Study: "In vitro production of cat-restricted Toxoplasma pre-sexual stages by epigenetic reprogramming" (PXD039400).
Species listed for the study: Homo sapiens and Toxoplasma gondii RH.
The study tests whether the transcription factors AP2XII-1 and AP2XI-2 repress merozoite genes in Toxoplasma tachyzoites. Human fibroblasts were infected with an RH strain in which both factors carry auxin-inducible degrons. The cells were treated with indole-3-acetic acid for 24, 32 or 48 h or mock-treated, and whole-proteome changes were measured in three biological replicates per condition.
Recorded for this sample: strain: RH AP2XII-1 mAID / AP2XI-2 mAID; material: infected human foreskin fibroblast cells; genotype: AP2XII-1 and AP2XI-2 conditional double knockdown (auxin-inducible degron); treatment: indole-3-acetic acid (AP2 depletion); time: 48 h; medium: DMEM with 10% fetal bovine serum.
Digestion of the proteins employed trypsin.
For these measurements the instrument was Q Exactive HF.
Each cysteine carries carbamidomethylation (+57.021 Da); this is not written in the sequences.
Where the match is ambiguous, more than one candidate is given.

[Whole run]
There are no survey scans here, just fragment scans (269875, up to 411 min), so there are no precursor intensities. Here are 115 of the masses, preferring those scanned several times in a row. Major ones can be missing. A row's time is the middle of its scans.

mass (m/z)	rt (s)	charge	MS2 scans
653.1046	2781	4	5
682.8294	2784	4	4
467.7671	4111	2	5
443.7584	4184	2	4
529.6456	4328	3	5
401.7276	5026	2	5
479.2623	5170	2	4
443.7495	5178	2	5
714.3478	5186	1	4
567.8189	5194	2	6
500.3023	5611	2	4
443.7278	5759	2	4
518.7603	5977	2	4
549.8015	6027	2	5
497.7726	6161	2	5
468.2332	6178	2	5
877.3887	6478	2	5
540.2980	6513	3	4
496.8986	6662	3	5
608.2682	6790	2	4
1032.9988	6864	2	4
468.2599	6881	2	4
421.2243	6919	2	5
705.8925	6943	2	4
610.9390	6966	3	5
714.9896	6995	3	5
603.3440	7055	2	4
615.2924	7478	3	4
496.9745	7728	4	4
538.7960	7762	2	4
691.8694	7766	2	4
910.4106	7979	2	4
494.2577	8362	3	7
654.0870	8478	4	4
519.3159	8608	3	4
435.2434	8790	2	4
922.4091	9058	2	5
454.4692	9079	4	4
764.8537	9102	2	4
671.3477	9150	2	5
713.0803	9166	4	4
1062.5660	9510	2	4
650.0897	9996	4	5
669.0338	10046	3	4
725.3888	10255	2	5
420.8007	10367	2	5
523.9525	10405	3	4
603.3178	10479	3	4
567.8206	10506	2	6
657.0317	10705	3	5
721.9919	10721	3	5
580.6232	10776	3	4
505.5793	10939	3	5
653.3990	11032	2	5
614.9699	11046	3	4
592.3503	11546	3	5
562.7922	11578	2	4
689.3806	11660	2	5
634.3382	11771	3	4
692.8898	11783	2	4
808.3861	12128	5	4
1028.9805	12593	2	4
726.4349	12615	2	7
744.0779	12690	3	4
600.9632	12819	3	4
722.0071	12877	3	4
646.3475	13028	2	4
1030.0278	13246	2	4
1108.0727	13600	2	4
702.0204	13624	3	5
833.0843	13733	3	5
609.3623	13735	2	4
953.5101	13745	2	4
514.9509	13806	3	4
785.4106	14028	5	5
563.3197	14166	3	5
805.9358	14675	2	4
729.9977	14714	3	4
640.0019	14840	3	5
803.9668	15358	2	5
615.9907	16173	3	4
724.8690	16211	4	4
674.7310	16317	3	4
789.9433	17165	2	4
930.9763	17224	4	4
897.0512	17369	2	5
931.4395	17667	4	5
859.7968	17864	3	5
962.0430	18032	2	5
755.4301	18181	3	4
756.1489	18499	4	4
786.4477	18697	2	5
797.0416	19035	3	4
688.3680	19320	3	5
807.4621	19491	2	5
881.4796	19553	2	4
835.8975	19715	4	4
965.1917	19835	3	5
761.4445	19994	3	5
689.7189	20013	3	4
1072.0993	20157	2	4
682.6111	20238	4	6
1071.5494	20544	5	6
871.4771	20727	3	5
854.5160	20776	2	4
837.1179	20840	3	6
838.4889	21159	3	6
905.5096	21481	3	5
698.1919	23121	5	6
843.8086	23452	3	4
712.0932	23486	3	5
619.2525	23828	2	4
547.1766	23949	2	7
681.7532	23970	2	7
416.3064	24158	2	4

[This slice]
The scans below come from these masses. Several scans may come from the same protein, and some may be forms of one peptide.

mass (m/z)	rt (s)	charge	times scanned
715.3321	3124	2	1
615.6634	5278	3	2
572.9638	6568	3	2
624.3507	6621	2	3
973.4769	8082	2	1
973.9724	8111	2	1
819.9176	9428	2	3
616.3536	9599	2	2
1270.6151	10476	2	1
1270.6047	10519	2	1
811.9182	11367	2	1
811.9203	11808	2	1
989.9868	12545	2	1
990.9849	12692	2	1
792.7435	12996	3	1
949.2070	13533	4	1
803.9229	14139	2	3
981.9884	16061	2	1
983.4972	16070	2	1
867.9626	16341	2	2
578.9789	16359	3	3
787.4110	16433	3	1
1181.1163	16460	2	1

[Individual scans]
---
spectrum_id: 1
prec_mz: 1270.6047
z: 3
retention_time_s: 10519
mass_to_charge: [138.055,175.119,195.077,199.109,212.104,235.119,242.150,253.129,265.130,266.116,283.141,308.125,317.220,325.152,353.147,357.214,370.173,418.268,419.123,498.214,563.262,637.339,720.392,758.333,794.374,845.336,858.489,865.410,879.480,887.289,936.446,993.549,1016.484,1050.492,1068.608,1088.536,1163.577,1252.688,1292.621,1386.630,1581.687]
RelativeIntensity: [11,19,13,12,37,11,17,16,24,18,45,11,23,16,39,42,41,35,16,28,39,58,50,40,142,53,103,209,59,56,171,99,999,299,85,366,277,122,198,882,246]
Ranked matches:
1. KIDPPSQLNTLM[Oxidation]MSSQAQLQCEEINAACSETLGK selected as M+1 - 45%
2. KIDPPSQLNTLMM[Oxidation]SSQAQLQCEEINAACSETLGK selected as M+1 - 40%
Too few site-determining ions to place the modification firmly.
Fragment matches for the leading candidate: 317.220 y3; 418.268 y4; 794.374 y7; 865.410 y8; 936.446 y9; 1050.492 y10; 1163.577 y11; 1292.621 y12; 1581.687 y14; 357.214 b3; 993.549 b9; 419.123 internal-CEE

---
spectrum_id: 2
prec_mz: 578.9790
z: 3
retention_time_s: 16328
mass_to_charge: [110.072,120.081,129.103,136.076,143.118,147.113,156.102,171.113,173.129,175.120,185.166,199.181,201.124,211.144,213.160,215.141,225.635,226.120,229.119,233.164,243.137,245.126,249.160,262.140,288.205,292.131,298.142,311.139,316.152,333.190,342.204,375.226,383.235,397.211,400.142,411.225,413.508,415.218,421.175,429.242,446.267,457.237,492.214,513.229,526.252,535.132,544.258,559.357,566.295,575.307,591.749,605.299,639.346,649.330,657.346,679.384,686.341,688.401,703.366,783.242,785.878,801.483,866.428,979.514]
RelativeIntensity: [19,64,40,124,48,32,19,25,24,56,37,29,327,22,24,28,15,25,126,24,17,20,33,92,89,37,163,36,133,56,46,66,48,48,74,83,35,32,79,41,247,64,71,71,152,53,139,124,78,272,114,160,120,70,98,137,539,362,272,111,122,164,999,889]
Ranked matches:
1. DIIDSLVLYQEAIDK - 99%
Fragment matches: 147.113 y1; 262.140 y2; 375.226 y3; 446.267 y4; 575.307 y5; 703.366 y6; 866.428 y7; 979.514 y8; 229.119 b2; 342.204 b3; 457.237 b4; 544.258 b5; 657.346 b6; 129.103 y1-H2O; 686.341 y6-NH3; 526.252 b5-H2O; 201.124 a2; 185.166 internal-LV-CO; 213.160 internal-LV; 292.131 internal-YQ; 298.142 internal-IDS-H2O; 316.152 internal-IDS; 415.218 internal-DSLV; 421.175 internal-YQE; 492.214 internal-YQEA; 136.076 Y immonium

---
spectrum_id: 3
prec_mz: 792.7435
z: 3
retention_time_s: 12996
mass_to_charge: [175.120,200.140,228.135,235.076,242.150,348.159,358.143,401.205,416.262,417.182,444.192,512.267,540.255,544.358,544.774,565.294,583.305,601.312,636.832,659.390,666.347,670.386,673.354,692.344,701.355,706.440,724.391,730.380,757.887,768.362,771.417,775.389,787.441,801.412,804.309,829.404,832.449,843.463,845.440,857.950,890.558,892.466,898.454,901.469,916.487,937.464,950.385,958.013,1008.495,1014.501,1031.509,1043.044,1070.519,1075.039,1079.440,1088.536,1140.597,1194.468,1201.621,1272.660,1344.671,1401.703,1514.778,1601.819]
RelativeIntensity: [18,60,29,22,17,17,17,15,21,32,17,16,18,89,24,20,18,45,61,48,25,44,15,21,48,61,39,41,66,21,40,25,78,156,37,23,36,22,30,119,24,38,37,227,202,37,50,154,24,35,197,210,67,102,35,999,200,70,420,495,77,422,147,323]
Ranked matches:
1. NLSM[Oxidation]LSLSLEALGDEQDKLQR - 99%
Fragment matches: 175.120 y1; 416.262 y3; 544.358 y4; 659.390 y5; 787.441 y6; 916.487 y7; 1031.509 y8; 1088.536 y9; 544.774 y9^2+; 1201.621 y10; 601.312 y10^2+; 1272.660 y11; 636.832 y11^2+; 1401.703 y12; 701.355 y12^2+; 1514.778 y13; 757.887 y13^2+; 1601.819 y14; 801.412 y14^2+; 857.950 y15^2+; 901.469 y16^2+; 958.013 y17^2+; 1075.039 y19^2+; 228.135 b2; 1014.501 y8-NH3; 1070.519 y9-H2O; 692.344 y12-H2O^2+; 892.466 y16-H2O^2+; 1043.044 y19-CH4SO^2+; 444.192 b4-H2O; 200.140 a2; 235.076 internal-SM[Oxidation]; 242.150 internal-LQ; 348.159 internal-LSM[Oxidation]; 401.205 internal-SLEA

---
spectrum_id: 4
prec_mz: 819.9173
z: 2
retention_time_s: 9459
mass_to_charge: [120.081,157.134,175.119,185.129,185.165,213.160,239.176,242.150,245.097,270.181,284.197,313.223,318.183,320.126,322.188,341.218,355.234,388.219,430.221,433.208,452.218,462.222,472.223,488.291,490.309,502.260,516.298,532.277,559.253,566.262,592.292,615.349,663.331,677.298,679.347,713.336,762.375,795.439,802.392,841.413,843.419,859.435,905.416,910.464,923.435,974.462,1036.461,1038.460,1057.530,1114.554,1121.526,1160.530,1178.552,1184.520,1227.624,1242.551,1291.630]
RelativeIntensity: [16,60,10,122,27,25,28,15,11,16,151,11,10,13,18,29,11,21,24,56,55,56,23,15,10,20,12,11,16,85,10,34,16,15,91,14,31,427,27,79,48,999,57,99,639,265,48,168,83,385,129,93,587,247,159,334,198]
Ranked matches:
1. AIVLGFDPM[Oxidation]LNSM[Oxidation]AK - 99%
Fragment matches: 452.218 y4; 566.262 y5; 679.347 y6; 923.435 y8; 462.222 y8^2+; 1038.460 y9; 1242.551 y11; 185.129 b2; 284.197 b3; 388.219 y4-CH4SO; 502.260 y5-CH4SO; 615.349 y6-CH4SO; 859.435 y8-CH4SO; 905.416 y8-H2O; 430.221 y8-CH4SO^2+; 974.462 y9-CH4SO; 1121.526 y10-CH4SO; 1178.552 y11-CH4SO; 1291.630 y12-CH4SO; 795.439 b8-H2O; 157.134 a2; 270.181 internal-VLG; 318.183 internal-LGF; 320.126 internal-GFD; 433.208 internal-LGFD; 472.223 internal-PM[Oxidation]LN; 559.253 internal-PM[Oxidation]LNS; 120.081 F immonium

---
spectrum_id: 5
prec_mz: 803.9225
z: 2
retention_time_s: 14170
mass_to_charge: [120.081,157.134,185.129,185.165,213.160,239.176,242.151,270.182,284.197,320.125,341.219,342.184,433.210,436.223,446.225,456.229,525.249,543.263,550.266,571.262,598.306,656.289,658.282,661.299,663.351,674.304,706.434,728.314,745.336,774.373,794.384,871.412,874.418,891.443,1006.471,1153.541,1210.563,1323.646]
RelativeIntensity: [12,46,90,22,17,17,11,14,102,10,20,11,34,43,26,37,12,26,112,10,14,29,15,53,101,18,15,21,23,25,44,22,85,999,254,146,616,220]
Compared with scan 4, the neutral mass is about 31.99 Da lighter. Shared peaks include scan 4's b2 and b3. Moved by the same mass, divided by the ion's charge: scan 4's y8 to 891.443, y8^2+ to 446.225, y9 to 1006.471, y11 to 1210.563.
Ranked matches:
1. AIVLGFDPMLNSMAK - 99%
Fragment matches: 436.223 y4; 550.266 y5; 663.351 y6; 794.384 y7; 891.443 y8; 446.225 y8^2+; 1006.471 y9; 1153.541 y10; 1210.563 y11; 1323.646 y12; 185.129 b2; 284.197 b3; 874.418 y8-NH3; 157.134 a2; 185.165 internal-IV-CO; 213.160 internal-IV; 270.182 internal-VLG; 320.125 internal-GFD; 342.184 internal-PML; 433.210 internal-LGFD; 456.229 internal-PMLN; 543.263 internal-PMLNS; 674.304 internal-PMLNSM; 120.081 F immonium

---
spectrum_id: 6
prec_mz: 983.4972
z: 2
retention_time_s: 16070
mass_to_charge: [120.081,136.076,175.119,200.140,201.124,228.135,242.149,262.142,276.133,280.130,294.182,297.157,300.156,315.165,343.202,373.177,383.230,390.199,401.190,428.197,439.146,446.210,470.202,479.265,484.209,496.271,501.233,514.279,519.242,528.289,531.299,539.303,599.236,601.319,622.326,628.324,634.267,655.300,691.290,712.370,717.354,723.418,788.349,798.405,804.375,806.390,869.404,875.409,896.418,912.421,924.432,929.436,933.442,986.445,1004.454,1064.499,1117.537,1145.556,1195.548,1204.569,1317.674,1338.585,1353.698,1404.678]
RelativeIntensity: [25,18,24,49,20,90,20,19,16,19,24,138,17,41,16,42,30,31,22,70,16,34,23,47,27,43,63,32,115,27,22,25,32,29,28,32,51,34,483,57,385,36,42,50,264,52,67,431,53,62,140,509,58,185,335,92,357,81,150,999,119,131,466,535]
Ranked matches:
1. NLSMLSLSLEALGDEQDK selected as M+3 - 99%
Fragment matches: 262.142 y2; 390.199 y3; 519.242 y4; 634.267 y5; 691.290 y6; 804.375 y7; 875.409 y8; 1004.454 y9; 1117.537 y10; 1204.569 y11; 1404.678 y13; 228.135 b2; 315.165 b3; 446.210 b4; 373.177 y3-NH3; 501.233 y4-H2O; 986.445 y9-H2O; 297.157 b3-H2O; 428.197 b4-H2O; 200.140 a2; 201.124 internal-LS; 242.149 internal-ALG

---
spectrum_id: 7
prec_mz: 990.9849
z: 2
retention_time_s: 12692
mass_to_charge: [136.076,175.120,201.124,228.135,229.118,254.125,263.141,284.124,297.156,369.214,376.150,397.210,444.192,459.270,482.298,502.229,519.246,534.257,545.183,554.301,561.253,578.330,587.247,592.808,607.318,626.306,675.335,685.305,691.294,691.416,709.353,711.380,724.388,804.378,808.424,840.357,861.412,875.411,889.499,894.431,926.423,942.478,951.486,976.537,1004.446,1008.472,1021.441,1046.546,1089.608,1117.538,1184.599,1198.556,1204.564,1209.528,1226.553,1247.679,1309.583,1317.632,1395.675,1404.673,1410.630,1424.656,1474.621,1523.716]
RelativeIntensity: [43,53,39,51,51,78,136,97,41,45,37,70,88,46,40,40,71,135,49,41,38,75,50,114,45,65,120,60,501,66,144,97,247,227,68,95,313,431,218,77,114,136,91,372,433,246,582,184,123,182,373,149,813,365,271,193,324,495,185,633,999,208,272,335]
Ranked matches:
1. NLSM[Oxidation]LSLSLEALGDEQDK selected as M+2 - 98%
Fragment matches: 519.246 y4; 691.294 y6; 804.378 y7; 875.411 y8; 1004.446 y9; 1117.538 y10; 1204.564 y11; 1317.632 y12; 1404.673 y13; 228.135 b2; 297.156 b3-H2O; 444.192 b4-H2O

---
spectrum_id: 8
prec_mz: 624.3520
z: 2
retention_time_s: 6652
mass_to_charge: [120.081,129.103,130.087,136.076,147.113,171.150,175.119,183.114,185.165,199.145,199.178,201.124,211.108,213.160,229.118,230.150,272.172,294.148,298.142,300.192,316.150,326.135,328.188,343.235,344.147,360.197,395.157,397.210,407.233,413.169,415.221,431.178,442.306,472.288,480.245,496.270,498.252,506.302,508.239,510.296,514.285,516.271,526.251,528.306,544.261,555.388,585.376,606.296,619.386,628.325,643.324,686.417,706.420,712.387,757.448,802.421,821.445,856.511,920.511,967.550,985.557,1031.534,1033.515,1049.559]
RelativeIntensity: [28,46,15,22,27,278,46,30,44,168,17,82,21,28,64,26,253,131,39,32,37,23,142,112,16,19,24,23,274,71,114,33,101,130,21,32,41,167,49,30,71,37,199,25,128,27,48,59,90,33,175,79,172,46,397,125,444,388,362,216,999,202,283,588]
Ranked matches:
1. VVEVDSLVLM[Oxidation]K - 99%
Fragment matches: 147.113 y1; 294.148 y2; 407.233 y3; 506.302 y4; 619.386 y5; 706.420 y6; 821.445 y7; 920.511 y8; 1049.559 y9; 199.145 b2; 328.188 b3; 129.103 y1-H2O; 130.087 y1-NH3; 230.150 y2-CH4SO; 343.235 y3-CH4SO; 442.306 y4-CH4SO; 555.388 y5-CH4SO; 757.448 y7-CH4SO; 856.511 y8-CH4SO; 985.557 y9-CH4SO; 171.150 a2; 300.192 a3; 298.142 internal-DSL-H2O; 316.150 internal-DSL; 326.135 internal-EVD-H2O; 344.147 internal-EVD; 360.197 internal-VLM[Oxidation]; 415.221 internal-VDSL; 431.178 internal-EVDS

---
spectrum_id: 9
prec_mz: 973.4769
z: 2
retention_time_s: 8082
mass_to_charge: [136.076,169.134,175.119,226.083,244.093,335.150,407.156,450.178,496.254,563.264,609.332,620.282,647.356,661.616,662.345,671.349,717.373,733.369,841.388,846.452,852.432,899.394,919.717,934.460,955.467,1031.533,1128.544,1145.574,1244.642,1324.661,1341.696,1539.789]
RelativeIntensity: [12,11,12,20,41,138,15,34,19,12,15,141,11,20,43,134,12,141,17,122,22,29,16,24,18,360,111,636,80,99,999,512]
Ranked matches:
1. ENYPTPVNGQLLGIDCR - 99%
Fragment matches: 175.119 y1; 335.150 y2; 450.178 y3; 563.264 y4; 620.282 y5; 733.369 y6; 846.452 y7; 1031.533 y9; 1145.574 y10; 1244.642 y11; 1341.696 y12; 671.349 y12^2+; 1539.789 y14; 244.093 b2; 407.156 b3; 1128.544 y10-NH3; 1324.661 y12-NH3; 662.345 y12-H2O^2+; 226.083 b2-H2O; 496.254 internal-PVNGQ; 609.332 internal-PVNGQL; 136.076 Y immonium

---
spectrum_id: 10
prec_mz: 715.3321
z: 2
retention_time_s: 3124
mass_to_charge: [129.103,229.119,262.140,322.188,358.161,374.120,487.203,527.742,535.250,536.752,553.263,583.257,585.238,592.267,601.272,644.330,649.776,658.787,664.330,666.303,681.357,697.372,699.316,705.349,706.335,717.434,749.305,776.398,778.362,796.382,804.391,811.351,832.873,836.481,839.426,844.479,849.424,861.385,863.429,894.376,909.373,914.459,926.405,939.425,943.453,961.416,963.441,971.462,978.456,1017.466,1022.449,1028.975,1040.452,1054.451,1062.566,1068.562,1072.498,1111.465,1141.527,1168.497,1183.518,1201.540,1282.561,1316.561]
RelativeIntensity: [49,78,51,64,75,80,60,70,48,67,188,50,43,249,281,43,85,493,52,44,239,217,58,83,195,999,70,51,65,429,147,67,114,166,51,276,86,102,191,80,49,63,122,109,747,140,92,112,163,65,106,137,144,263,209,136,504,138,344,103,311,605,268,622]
Ranked matches:
1. IDEEFDKYQDK - 99%
Fragment matches: 262.140 y2; 553.263 y4; 681.357 y5; 796.382 y6; 943.453 y7; 1072.498 y8; 536.752 y8^2+; 1201.540 y9; 601.272 y9^2+; 1316.561 y10; 658.787 y10^2+; 229.119 b2; 358.161 b3; 487.203 b4; 749.305 b6; 1040.452 b8; 129.103 y1-H2O; 535.250 y4-H2O; 664.330 y5-NH3; 527.742 y8-H2O^2+; 1183.518 y9-H2O; 592.267 y9-H2O^2+; 649.776 y10-H2O^2+; 1022.449 b8-H2O; 374.120 internal-DEE

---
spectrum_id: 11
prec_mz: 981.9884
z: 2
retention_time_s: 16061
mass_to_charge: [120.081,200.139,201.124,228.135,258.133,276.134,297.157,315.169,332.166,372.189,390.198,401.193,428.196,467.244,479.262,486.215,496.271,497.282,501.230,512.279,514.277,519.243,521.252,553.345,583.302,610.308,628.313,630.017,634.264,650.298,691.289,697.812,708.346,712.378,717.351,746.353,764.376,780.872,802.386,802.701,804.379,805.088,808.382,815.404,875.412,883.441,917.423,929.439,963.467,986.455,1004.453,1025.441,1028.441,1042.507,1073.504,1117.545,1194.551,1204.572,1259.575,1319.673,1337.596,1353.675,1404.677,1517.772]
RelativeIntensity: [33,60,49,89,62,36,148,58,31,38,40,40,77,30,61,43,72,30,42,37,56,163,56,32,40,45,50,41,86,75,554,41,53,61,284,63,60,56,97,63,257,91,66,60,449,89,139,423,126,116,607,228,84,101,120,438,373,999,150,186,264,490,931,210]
Ranked matches:
1. NLSMLSLSLEALGDEQDK - 99%
Fragment matches: 390.198 y3; 519.243 y4; 634.264 y5; 691.289 y6; 804.379 y7; 875.412 y8; 1004.453 y9; 1117.545 y10; 1204.572 y11; 1404.677 y13; 1517.772 y14; 228.135 b2; 315.169 b3; 372.189 y3-H2O; 501.230 y4-H2O; 986.455 y9-H2O; 297.157 b3-H2O; 428.196 b4-H2O; 628.313 b6-H2O; 200.139 a2; 201.124 internal-LS; 332.166 internal-LSM

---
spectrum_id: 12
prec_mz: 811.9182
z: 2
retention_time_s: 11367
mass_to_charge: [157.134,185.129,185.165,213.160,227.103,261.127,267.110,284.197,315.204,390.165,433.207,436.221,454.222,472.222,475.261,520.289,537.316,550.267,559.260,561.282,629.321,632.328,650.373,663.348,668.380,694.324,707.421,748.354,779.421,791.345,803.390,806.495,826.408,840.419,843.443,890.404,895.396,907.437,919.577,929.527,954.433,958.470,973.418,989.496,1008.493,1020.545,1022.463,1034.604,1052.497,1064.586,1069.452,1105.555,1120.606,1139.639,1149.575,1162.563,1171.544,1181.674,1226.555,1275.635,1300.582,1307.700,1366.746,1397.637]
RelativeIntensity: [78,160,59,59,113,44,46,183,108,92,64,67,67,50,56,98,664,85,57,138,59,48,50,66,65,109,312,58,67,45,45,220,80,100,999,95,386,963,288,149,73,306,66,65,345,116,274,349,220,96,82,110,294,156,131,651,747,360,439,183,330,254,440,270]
Compared with scan 4, the neutral mass is about 16.00 Da lighter. The peaks in common include that scan's b2 and b3. Moved by the same mass, divided by the ion's charge: scan 4's y4 to 436.221, y5 to 550.267, y6 to 663.348, y8 to 907.437, y8^2+ to 454.222.
Ranked matches:
1. AIVLGFDPM[Oxidation]LNSMAK - 99%
Fragment matches: 436.221 y4; 550.267 y5; 663.348 y6; 907.437 y8; 454.222 y8^2+; 1022.463 y9; 1226.555 y11; 185.129 b2; 284.197 b3; 843.443 y8-CH4SO; 890.404 y8-NH3; 958.470 y9-CH4SO; 1162.563 y11-CH4SO; 1275.635 y12-CH4SO; 157.134 a2

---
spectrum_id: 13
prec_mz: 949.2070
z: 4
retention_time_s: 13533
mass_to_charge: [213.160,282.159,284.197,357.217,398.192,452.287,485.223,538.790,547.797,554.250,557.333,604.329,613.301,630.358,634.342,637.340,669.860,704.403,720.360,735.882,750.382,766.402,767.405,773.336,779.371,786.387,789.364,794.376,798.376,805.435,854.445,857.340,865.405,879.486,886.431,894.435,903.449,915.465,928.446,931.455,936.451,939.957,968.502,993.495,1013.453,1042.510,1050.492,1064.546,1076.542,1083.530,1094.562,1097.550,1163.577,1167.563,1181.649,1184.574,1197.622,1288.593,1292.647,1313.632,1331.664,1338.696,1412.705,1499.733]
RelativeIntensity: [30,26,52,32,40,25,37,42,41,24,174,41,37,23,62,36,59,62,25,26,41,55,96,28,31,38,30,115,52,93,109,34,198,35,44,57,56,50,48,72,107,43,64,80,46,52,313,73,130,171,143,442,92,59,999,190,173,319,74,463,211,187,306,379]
Ranked matches:
1. KIDPPSQLNTLMMSSQAQLQCEEINAACSETLGK selected as M+1 - 85%
Fragment matches: 634.342 y6; 794.376 y7; 865.405 y8; 936.451 y9; 1050.492 y10; 1163.577 y11; 357.217 b3; 766.402 b7; 879.486 b8; 547.797 b10^2+; 604.329 b11^2+; 1338.696 b12; 669.860 b12^2+; 886.431 b16^2+; 1042.510 b19^2+; 538.790 b10-H2O^2+; 1097.550 b20-H2O^2+; 767.405 b7 iso1

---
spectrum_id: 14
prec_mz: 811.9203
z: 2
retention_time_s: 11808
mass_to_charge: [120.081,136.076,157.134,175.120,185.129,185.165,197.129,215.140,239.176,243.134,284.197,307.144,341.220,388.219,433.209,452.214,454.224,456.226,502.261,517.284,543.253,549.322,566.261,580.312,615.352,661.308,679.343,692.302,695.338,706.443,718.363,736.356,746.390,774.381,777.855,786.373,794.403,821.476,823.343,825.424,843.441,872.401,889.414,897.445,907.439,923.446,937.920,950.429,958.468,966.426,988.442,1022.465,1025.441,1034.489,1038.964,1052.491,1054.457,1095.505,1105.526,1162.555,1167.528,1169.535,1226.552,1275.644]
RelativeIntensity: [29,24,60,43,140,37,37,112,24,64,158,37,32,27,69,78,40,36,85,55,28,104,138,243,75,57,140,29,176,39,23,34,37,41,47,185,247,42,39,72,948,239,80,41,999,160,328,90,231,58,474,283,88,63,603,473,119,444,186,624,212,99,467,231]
Same precursor as scan 12, but 7 min later. A modification may sit on another residue here, which would move the fragments between the two sites. Recurring here: scan 12's b2, b3, y8, y8^2+, y9 and y11.
Ranked matches:
1. AIVLGFDPMLNSM[Oxidation]AK - 99%
Fragment matches: 452.214 y4; 566.261 y5; 679.343 y6; 907.439 y8; 454.224 y8^2+; 1022.465 y9; 1169.535 y10; 1226.552 y11; 185.129 b2; 284.197 b3; 388.219 y4-CH4SO; 502.261 y5-CH4SO; 746.390 y7-CH4SO; 843.441 y8-CH4SO; 958.468 y9-CH4SO; 1162.555 y11-CH4SO; 1275.644 y12-CH4SO; 157.134 a2; 433.209 internal-LGFD; 456.226 internal-PMLN; 120.081 F immonium

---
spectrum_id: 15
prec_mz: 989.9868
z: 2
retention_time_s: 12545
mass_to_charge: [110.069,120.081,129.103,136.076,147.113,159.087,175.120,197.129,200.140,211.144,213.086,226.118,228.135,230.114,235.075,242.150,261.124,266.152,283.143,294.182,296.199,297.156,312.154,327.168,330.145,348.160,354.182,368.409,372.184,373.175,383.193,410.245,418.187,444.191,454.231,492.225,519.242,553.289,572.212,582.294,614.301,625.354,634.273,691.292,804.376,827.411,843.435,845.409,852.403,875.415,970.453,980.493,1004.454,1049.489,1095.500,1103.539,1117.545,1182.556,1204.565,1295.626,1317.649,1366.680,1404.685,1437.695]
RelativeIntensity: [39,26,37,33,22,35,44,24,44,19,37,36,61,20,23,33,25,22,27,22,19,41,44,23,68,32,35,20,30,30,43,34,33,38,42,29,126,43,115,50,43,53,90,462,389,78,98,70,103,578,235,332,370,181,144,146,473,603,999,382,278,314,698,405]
Compared with scan 11, the neutral mass is about 16.00 Da heavier. Shared peaks include that scan's y5, y6, y7, y8, y9, y10, y11 and y13.
Ranked matches:
1. NLSM[Oxidation]LSLSLEALGDEQDK - 99%
Fragment matches: 147.113 y1; 519.242 y4; 634.273 y5; 691.292 y6; 804.376 y7; 875.415 y8; 1004.454 y9; 1117.545 y10; 1204.565 y11; 1317.649 y12; 1404.685 y13; 228.135 b2; 129.103 y1-H2O; 372.184 y3-H2O; 373.175 y3-NH3; 297.156 b3-H2O; 444.191 b4-H2O; 845.409 b8-NH3; 200.140 a2; 235.075 internal-SM[Oxidation]; 242.150 internal-ALG; 348.160 internal-LSM[Oxidation]

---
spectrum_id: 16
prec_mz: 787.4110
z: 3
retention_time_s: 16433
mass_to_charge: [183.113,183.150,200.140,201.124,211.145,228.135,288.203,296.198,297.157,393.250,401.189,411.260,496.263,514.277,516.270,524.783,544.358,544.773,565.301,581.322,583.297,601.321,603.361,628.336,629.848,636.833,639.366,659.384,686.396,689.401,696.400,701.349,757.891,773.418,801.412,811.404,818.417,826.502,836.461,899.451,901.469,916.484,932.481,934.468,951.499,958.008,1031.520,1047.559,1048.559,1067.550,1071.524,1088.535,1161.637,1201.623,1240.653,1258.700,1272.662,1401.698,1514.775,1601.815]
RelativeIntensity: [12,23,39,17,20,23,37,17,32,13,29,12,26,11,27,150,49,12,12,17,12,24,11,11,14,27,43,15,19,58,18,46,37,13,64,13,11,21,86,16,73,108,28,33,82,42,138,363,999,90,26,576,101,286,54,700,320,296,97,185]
Compared with scan 3, this peptide measures about 16.00 Da lighter. The peaks in common include scan 3's y12, y12^2+, y13, y13^2+, y14, y14^2+, y16^2+ and y17^2+.
Ranked matches:
1. NLSMLSLSLEALGDEQDKLQR - 99%
Fragment matches: 544.358 y4; 659.384 y5; 916.484 y7; 1031.520 y8; 1088.535 y9; 544.773 y9^2+; 1201.623 y10; 601.321 y10^2+; 636.833 y11^2+; 1401.698 y12; 701.349 y12^2+; 1514.775 y13; 757.891 y13^2+; 1601.815 y14; 801.412 y14^2+; 901.469 y16^2+; 958.008 y17^2+; 228.135 b2; 899.451 y7-NH3; 297.157 b3-H2O; 1071.524 b10-NH3; 200.140 a2; 183.113 internal-LS-H2O; 201.124 internal-LS

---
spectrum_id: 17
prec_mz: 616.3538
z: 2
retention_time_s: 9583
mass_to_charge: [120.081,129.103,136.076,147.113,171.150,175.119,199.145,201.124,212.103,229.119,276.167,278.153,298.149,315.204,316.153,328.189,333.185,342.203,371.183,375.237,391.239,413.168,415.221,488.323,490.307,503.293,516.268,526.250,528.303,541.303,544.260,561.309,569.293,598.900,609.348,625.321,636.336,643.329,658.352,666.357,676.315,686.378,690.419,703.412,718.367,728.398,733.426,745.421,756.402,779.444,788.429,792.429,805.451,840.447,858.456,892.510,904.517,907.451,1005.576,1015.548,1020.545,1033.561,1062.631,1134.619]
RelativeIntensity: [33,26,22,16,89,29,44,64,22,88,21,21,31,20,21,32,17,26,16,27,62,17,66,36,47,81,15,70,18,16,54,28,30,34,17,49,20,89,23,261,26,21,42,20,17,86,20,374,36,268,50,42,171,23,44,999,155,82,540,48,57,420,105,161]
Relative to scan 8, the neutral mass is about 16.00 Da lighter. Recurring here: scan 8's b2, b3 and y1. Shifted by that mass: that scan's y2 to 278.153, y3 to 391.239, y4 to 490.307, y6 to 690.419, y7 to 805.451.
Ranked matches:
1. VVEVDSLVLMK - 99%
Fragment matches: 147.113 y1; 278.153 y2; 391.239 y3; 490.307 y4; 690.419 y6; 805.451 y7; 904.517 y8; 1033.561 y9; 199.145 b2; 328.189 b3; 129.103 y1-H2O; 788.429 y7-NH3; 1015.548 y9-H2O; 171.150 a2; 316.153 internal-DSL; 415.221 internal-VDSL

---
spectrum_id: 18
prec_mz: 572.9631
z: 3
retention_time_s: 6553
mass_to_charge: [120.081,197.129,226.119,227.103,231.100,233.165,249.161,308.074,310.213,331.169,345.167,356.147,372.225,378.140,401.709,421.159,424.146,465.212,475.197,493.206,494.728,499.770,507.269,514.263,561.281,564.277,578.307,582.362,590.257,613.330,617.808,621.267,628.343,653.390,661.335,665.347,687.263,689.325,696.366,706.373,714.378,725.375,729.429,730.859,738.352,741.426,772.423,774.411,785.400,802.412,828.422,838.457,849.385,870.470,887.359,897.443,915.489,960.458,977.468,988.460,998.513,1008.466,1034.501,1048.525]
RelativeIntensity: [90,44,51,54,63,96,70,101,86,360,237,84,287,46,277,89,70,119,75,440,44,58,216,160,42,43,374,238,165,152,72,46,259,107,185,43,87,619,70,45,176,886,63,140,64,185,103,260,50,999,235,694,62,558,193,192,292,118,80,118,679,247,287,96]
Ranked matches:
1. DRLEVTNCFPLPQK - 90%
Fragment matches: 372.225 y3; 582.362 y5; 729.429 y6; 514.263 b4; 613.330 b5; 714.378 b6; 828.422 b7; 988.460 b8; 494.728 b8^2+; 696.366 b6-H2O; 960.458 a8; 120.081 F immonium
Further peaks fit a co-eluting peptide: M[Oxidation]CLFAGFQR [z=2] - 308.074 b2; 421.159 b3; 507.269 y4; 578.307 y5; 725.375 y6; 838.457 y7

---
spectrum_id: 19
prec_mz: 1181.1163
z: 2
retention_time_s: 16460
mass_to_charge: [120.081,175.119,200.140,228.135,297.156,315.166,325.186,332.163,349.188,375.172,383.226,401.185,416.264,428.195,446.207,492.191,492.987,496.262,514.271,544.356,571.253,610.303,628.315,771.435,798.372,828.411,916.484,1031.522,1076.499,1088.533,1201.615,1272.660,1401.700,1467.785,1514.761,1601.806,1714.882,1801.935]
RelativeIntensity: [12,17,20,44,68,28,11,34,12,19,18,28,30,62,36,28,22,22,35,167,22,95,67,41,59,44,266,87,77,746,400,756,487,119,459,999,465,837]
Ranked matches:
1. NLSMLSLSLEALGDEQDKLQR selected as M+1 - 99%
Fragment matches: 175.119 y1; 416.264 y3; 544.356 y4; 916.484 y7; 1031.522 y8; 1088.533 y9; 1201.615 y10; 1272.660 y11; 1401.700 y12; 1514.761 y13; 1601.806 y14; 1714.882 y15; 1801.935 y16; 228.135 b2; 315.166 b3; 446.207 b4; 297.156 b3-H2O; 428.195 b4-H2O; 628.315 b6-H2O; 200.140 a2; 332.163 internal-LSM

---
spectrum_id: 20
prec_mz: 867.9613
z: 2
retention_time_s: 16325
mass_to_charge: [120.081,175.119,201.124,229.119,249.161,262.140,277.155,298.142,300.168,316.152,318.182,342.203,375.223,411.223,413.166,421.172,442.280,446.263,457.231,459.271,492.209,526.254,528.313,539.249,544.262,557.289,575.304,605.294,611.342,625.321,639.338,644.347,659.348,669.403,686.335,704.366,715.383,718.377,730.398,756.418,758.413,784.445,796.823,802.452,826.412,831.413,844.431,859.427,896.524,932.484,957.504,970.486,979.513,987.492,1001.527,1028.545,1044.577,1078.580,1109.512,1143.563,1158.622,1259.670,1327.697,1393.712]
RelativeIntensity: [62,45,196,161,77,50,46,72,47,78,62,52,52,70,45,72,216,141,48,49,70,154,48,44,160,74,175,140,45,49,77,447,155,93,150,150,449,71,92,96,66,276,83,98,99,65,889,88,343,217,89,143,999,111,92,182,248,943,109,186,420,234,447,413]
Same neutral mass as scan 2, at another charge and at about the same time. Recurring here: scan 2's b3, b4, b5, y2, y3, y4, y5 and y8.
Ranked matches:
1. DIIDSLVLYQEAIDK - 99%
Fragment matches: 262.140 y2; 375.223 y3; 446.263 y4; 575.304 y5; 979.513 y8; 1078.580 y9; 1393.712 y12; 229.119 b2; 342.203 b3; 457.231 b4; 544.262 b5; 756.418 b7; 557.289 y5-H2O; 686.335 y6-NH3; 526.254 b5-H2O; 639.338 b6-H2O; 201.124 a2; 298.142 internal-IDS-H2O; 316.152 internal-IDS; 421.172 internal-YQE; 492.209 internal-YQEA

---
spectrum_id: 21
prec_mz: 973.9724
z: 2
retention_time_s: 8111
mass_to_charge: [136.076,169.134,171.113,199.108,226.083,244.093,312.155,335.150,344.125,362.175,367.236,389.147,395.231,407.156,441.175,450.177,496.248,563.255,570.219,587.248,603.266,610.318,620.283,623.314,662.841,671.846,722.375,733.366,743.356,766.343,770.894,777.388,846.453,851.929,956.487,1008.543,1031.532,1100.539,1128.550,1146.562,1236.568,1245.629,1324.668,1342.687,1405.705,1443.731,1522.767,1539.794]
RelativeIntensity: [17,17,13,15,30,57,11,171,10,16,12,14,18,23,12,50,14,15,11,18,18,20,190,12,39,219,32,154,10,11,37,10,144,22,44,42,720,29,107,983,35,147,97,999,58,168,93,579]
Against scan 9, the neutral mass is about 0.99 Da heavier. Shared peaks include scan 9's b3, y2, y3, y4, y5, y6, y7 and y9. Shifted by that mass, divided by the ion's charge: scan 9's y10 to 1146.562, y11 to 1245.629, y12 to 1342.687, y12^2+ to 671.846.
Ranked matches:
1. ENYPTPVN[Deamidated]GQLLGIDCR - 99%
Fragment matches: 335.150 y2; 450.177 y3; 563.255 y4; 620.283 y5; 733.366 y6; 846.453 y7; 1031.532 y9; 1146.562 y10; 1245.629 y11; 623.314 y11^2+; 1342.687 y12; 671.846 y12^2+; 1443.731 y13; 722.375 y13^2+; 770.894 y14^2+; 244.093 b2; 407.156 b3; 1128.550 y10-H2O; 1324.668 y12-H2O; 662.841 y12-H2O^2+; 1522.767 y14-H2O; 226.083 b2-H2O; 389.147 b3-H2O; 587.248 b5-H2O; 171.113 internal-LG; 199.108 internal-PT; 312.155 internal-PVN[Deamidated]; 362.175 internal-YPT; 395.231 internal-PTPV; 610.318 internal-PVN[Deamidated]GQL; 136.076 Y immonium

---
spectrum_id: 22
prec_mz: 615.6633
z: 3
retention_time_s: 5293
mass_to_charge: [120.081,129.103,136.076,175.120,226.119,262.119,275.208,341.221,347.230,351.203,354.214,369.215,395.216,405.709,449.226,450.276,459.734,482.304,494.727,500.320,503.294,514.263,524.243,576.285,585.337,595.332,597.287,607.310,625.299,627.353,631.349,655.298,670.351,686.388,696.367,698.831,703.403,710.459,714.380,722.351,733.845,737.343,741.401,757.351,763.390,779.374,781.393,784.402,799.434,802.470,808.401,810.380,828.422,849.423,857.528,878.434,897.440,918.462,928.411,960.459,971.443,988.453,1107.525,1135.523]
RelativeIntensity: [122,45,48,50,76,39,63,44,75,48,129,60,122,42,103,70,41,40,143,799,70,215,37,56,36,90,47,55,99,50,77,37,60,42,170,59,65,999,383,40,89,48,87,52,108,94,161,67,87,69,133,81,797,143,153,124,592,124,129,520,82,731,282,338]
Compared with scan 18, the neutral mass is about 128.10 Da heavier. Shared peaks include scan 18's b4, b6, b7, b8 and b8^2+. Moved by the same mass: that scan's y3 to 500.320 (y4 here), y5 to 710.459 (y6 here), y6 to 857.528 (y7 here).
Ranked matches:
1. DRLEVTNCFPLPQKK - 99%
Fragment matches: 275.208 y2; 500.320 y4; 710.459 y6; 857.528 y7; 514.263 b4; 714.380 b6; 828.422 b7; 988.453 b8; 494.727 b8^2+; 1135.523 b9; 129.103 y1-H2O; 696.367 b6-H2O; 405.709 b7-H2O^2+; 686.388 a6; 960.459 a8; 1107.525 a9; 226.119 internal-PQ; 354.214 internal-PQK; 120.081 F immonium

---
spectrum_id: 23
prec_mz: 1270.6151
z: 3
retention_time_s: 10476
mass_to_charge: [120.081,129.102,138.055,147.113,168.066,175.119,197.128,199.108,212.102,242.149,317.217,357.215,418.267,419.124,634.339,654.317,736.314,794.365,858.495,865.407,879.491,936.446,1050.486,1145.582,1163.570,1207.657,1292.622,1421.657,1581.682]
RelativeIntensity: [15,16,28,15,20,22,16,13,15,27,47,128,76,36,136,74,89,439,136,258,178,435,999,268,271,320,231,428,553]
Ranked matches:
1. KIDPPSQLNTLMM[Oxidation]SSQAQLQCEEINAACSETLGK selected as M+1 - 50%
2. KIDPPSQLNTLM[Oxidation]MSSQAQLQCEEINAACSETLGK selected as M+1 - 35%
Too few site-determining ions to place the modification firmly.
Fragment matches for the leading candidate: 147.113 y1; 317.217 y3; 418.267 y4; 634.339 y6; 794.365 y7; 865.407 y8; 936.446 y9; 1050.486 y10; 1163.570 y11; 1292.622 y12; 1421.657 y13; 1581.682 y14; 357.215 b3; 879.491 b8; 1207.657 b11; 129.102 y1-H2O; 242.149 internal-QL; 419.124 internal-CEE

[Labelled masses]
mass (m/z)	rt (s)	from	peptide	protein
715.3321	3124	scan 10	IDEEFDKYQDK	Eukaryotic translation initiation factor 3 subunit H (B6KHR8)
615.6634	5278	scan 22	DRLEVTNCFPLPQKK	Eukaryotic translation initiation factor 3 subunit H (B6KHR8)
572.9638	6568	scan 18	DRLEVTNCFPLPQK	Eukaryotic translation initiation factor 3 subunit H (B6KHR8)
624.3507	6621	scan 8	VVEVDSLVLM[Oxidation]K	Eukaryotic translation initiation factor 3 subunit H (B6KHR8)
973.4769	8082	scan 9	ENYPTPVNGQLLGIDCR	Eukaryotic translation initiation factor 3 subunit H (B6KHR8)
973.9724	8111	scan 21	ENYPTPVN[Deamidated]GQLLGIDCR	Eukaryotic translation initiation factor 3 subunit H (B6KHR8)
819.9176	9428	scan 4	AIVLGFDPM[Oxidation]LNSM[Oxidation]AK	Eukaryotic translation initiation factor 3 subunit H (B6KHR8)
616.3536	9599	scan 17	VVEVDSLVLMK	Eukaryotic translation initiation factor 3 subunit H (B6KHR8)
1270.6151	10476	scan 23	KIDPPSQLNTLMM[Oxidation]SSQAQLQCEEINAACSETLGK selected as M+1 (site uncertain)	Eukaryotic translation initiation factor 3 subunit H (B6KHR8)
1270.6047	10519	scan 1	KIDPPSQLNTLM[Oxidation]MSSQAQLQCEEINAACSETLGK selected as M+1 (site uncertain)	Eukaryotic translation initiation factor 3 subunit H (B6KHR8)
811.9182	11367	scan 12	AIVLGFDPM[Oxidation]LNSMAK	Eukaryotic translation initiation factor 3 subunit H (B6KHR8)
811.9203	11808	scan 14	AIVLGFDPMLNSM[Oxidation]AK	Eukaryotic translation initiation factor 3 subunit H (B6KHR8)
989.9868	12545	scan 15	NLSM[Oxidation]LSLSLEALGDEQDK	Eukaryotic translation initiation factor 3 subunit H (B6KHR8)
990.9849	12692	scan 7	NLSM[Oxidation]LSLSLEALGDEQDK selected as M+2	Eukaryotic translation initiation factor 3 subunit H (B6KHR8)
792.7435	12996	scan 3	NLSM[Oxidation]LSLSLEALGDEQDKLQR	Eukaryotic translation initiation factor 3 subunit H (B6KHR8)
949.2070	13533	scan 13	KIDPPSQLNTLMMSSQAQLQCEEINAACSETLGK selected as M+1	Eukaryotic translation initiation factor 3 subunit H (B6KHR8)
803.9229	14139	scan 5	AIVLGFDPMLNSMAK	Eukaryotic translation initiation factor 3 subunit H (B6KHR8)
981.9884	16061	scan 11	NLSMLSLSLEALGDEQDK	Eukaryotic translation initiation factor 3 subunit H (B6KHR8)
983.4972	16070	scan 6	NLSMLSLSLEALGDEQDK selected as M+3	Eukaryotic translation initiation factor 3 subunit H (B6KHR8)
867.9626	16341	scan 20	DIIDSLVLYQEAIDK	Eukaryotic translation initiation factor 3 subunit H (B6KHR8)
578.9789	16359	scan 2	DIIDSLVLYQEAIDK	Eukaryotic translation initiation factor 3 subunit H (B6KHR8)
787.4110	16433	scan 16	NLSMLSLSLEALGDEQDKLQR	Eukaryotic translation initiation factor 3 subunit H (B6KHR8)
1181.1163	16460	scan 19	NLSMLSLSLEALGDEQDKLQR selected as M+1	Eukaryotic translation initiation factor 3 subunit H (B6KHR8)

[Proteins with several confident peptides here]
- Scans 1, 2, 3, 4, 5, 6, 7, 8, 9, 10, 11, 12, 13, 14, 15, 16, 17, 18, 19, 20, 21, 22 and 23: 10 peptides of Eukaryotic translation initiation factor 3 subunit H (TGVEG_251500, B6KHR8, Toxoplasma gondii). These scans cover residues 253-263, 270-301, 322-332, 362-391, 472-492 and 537-570 of its 600 residues.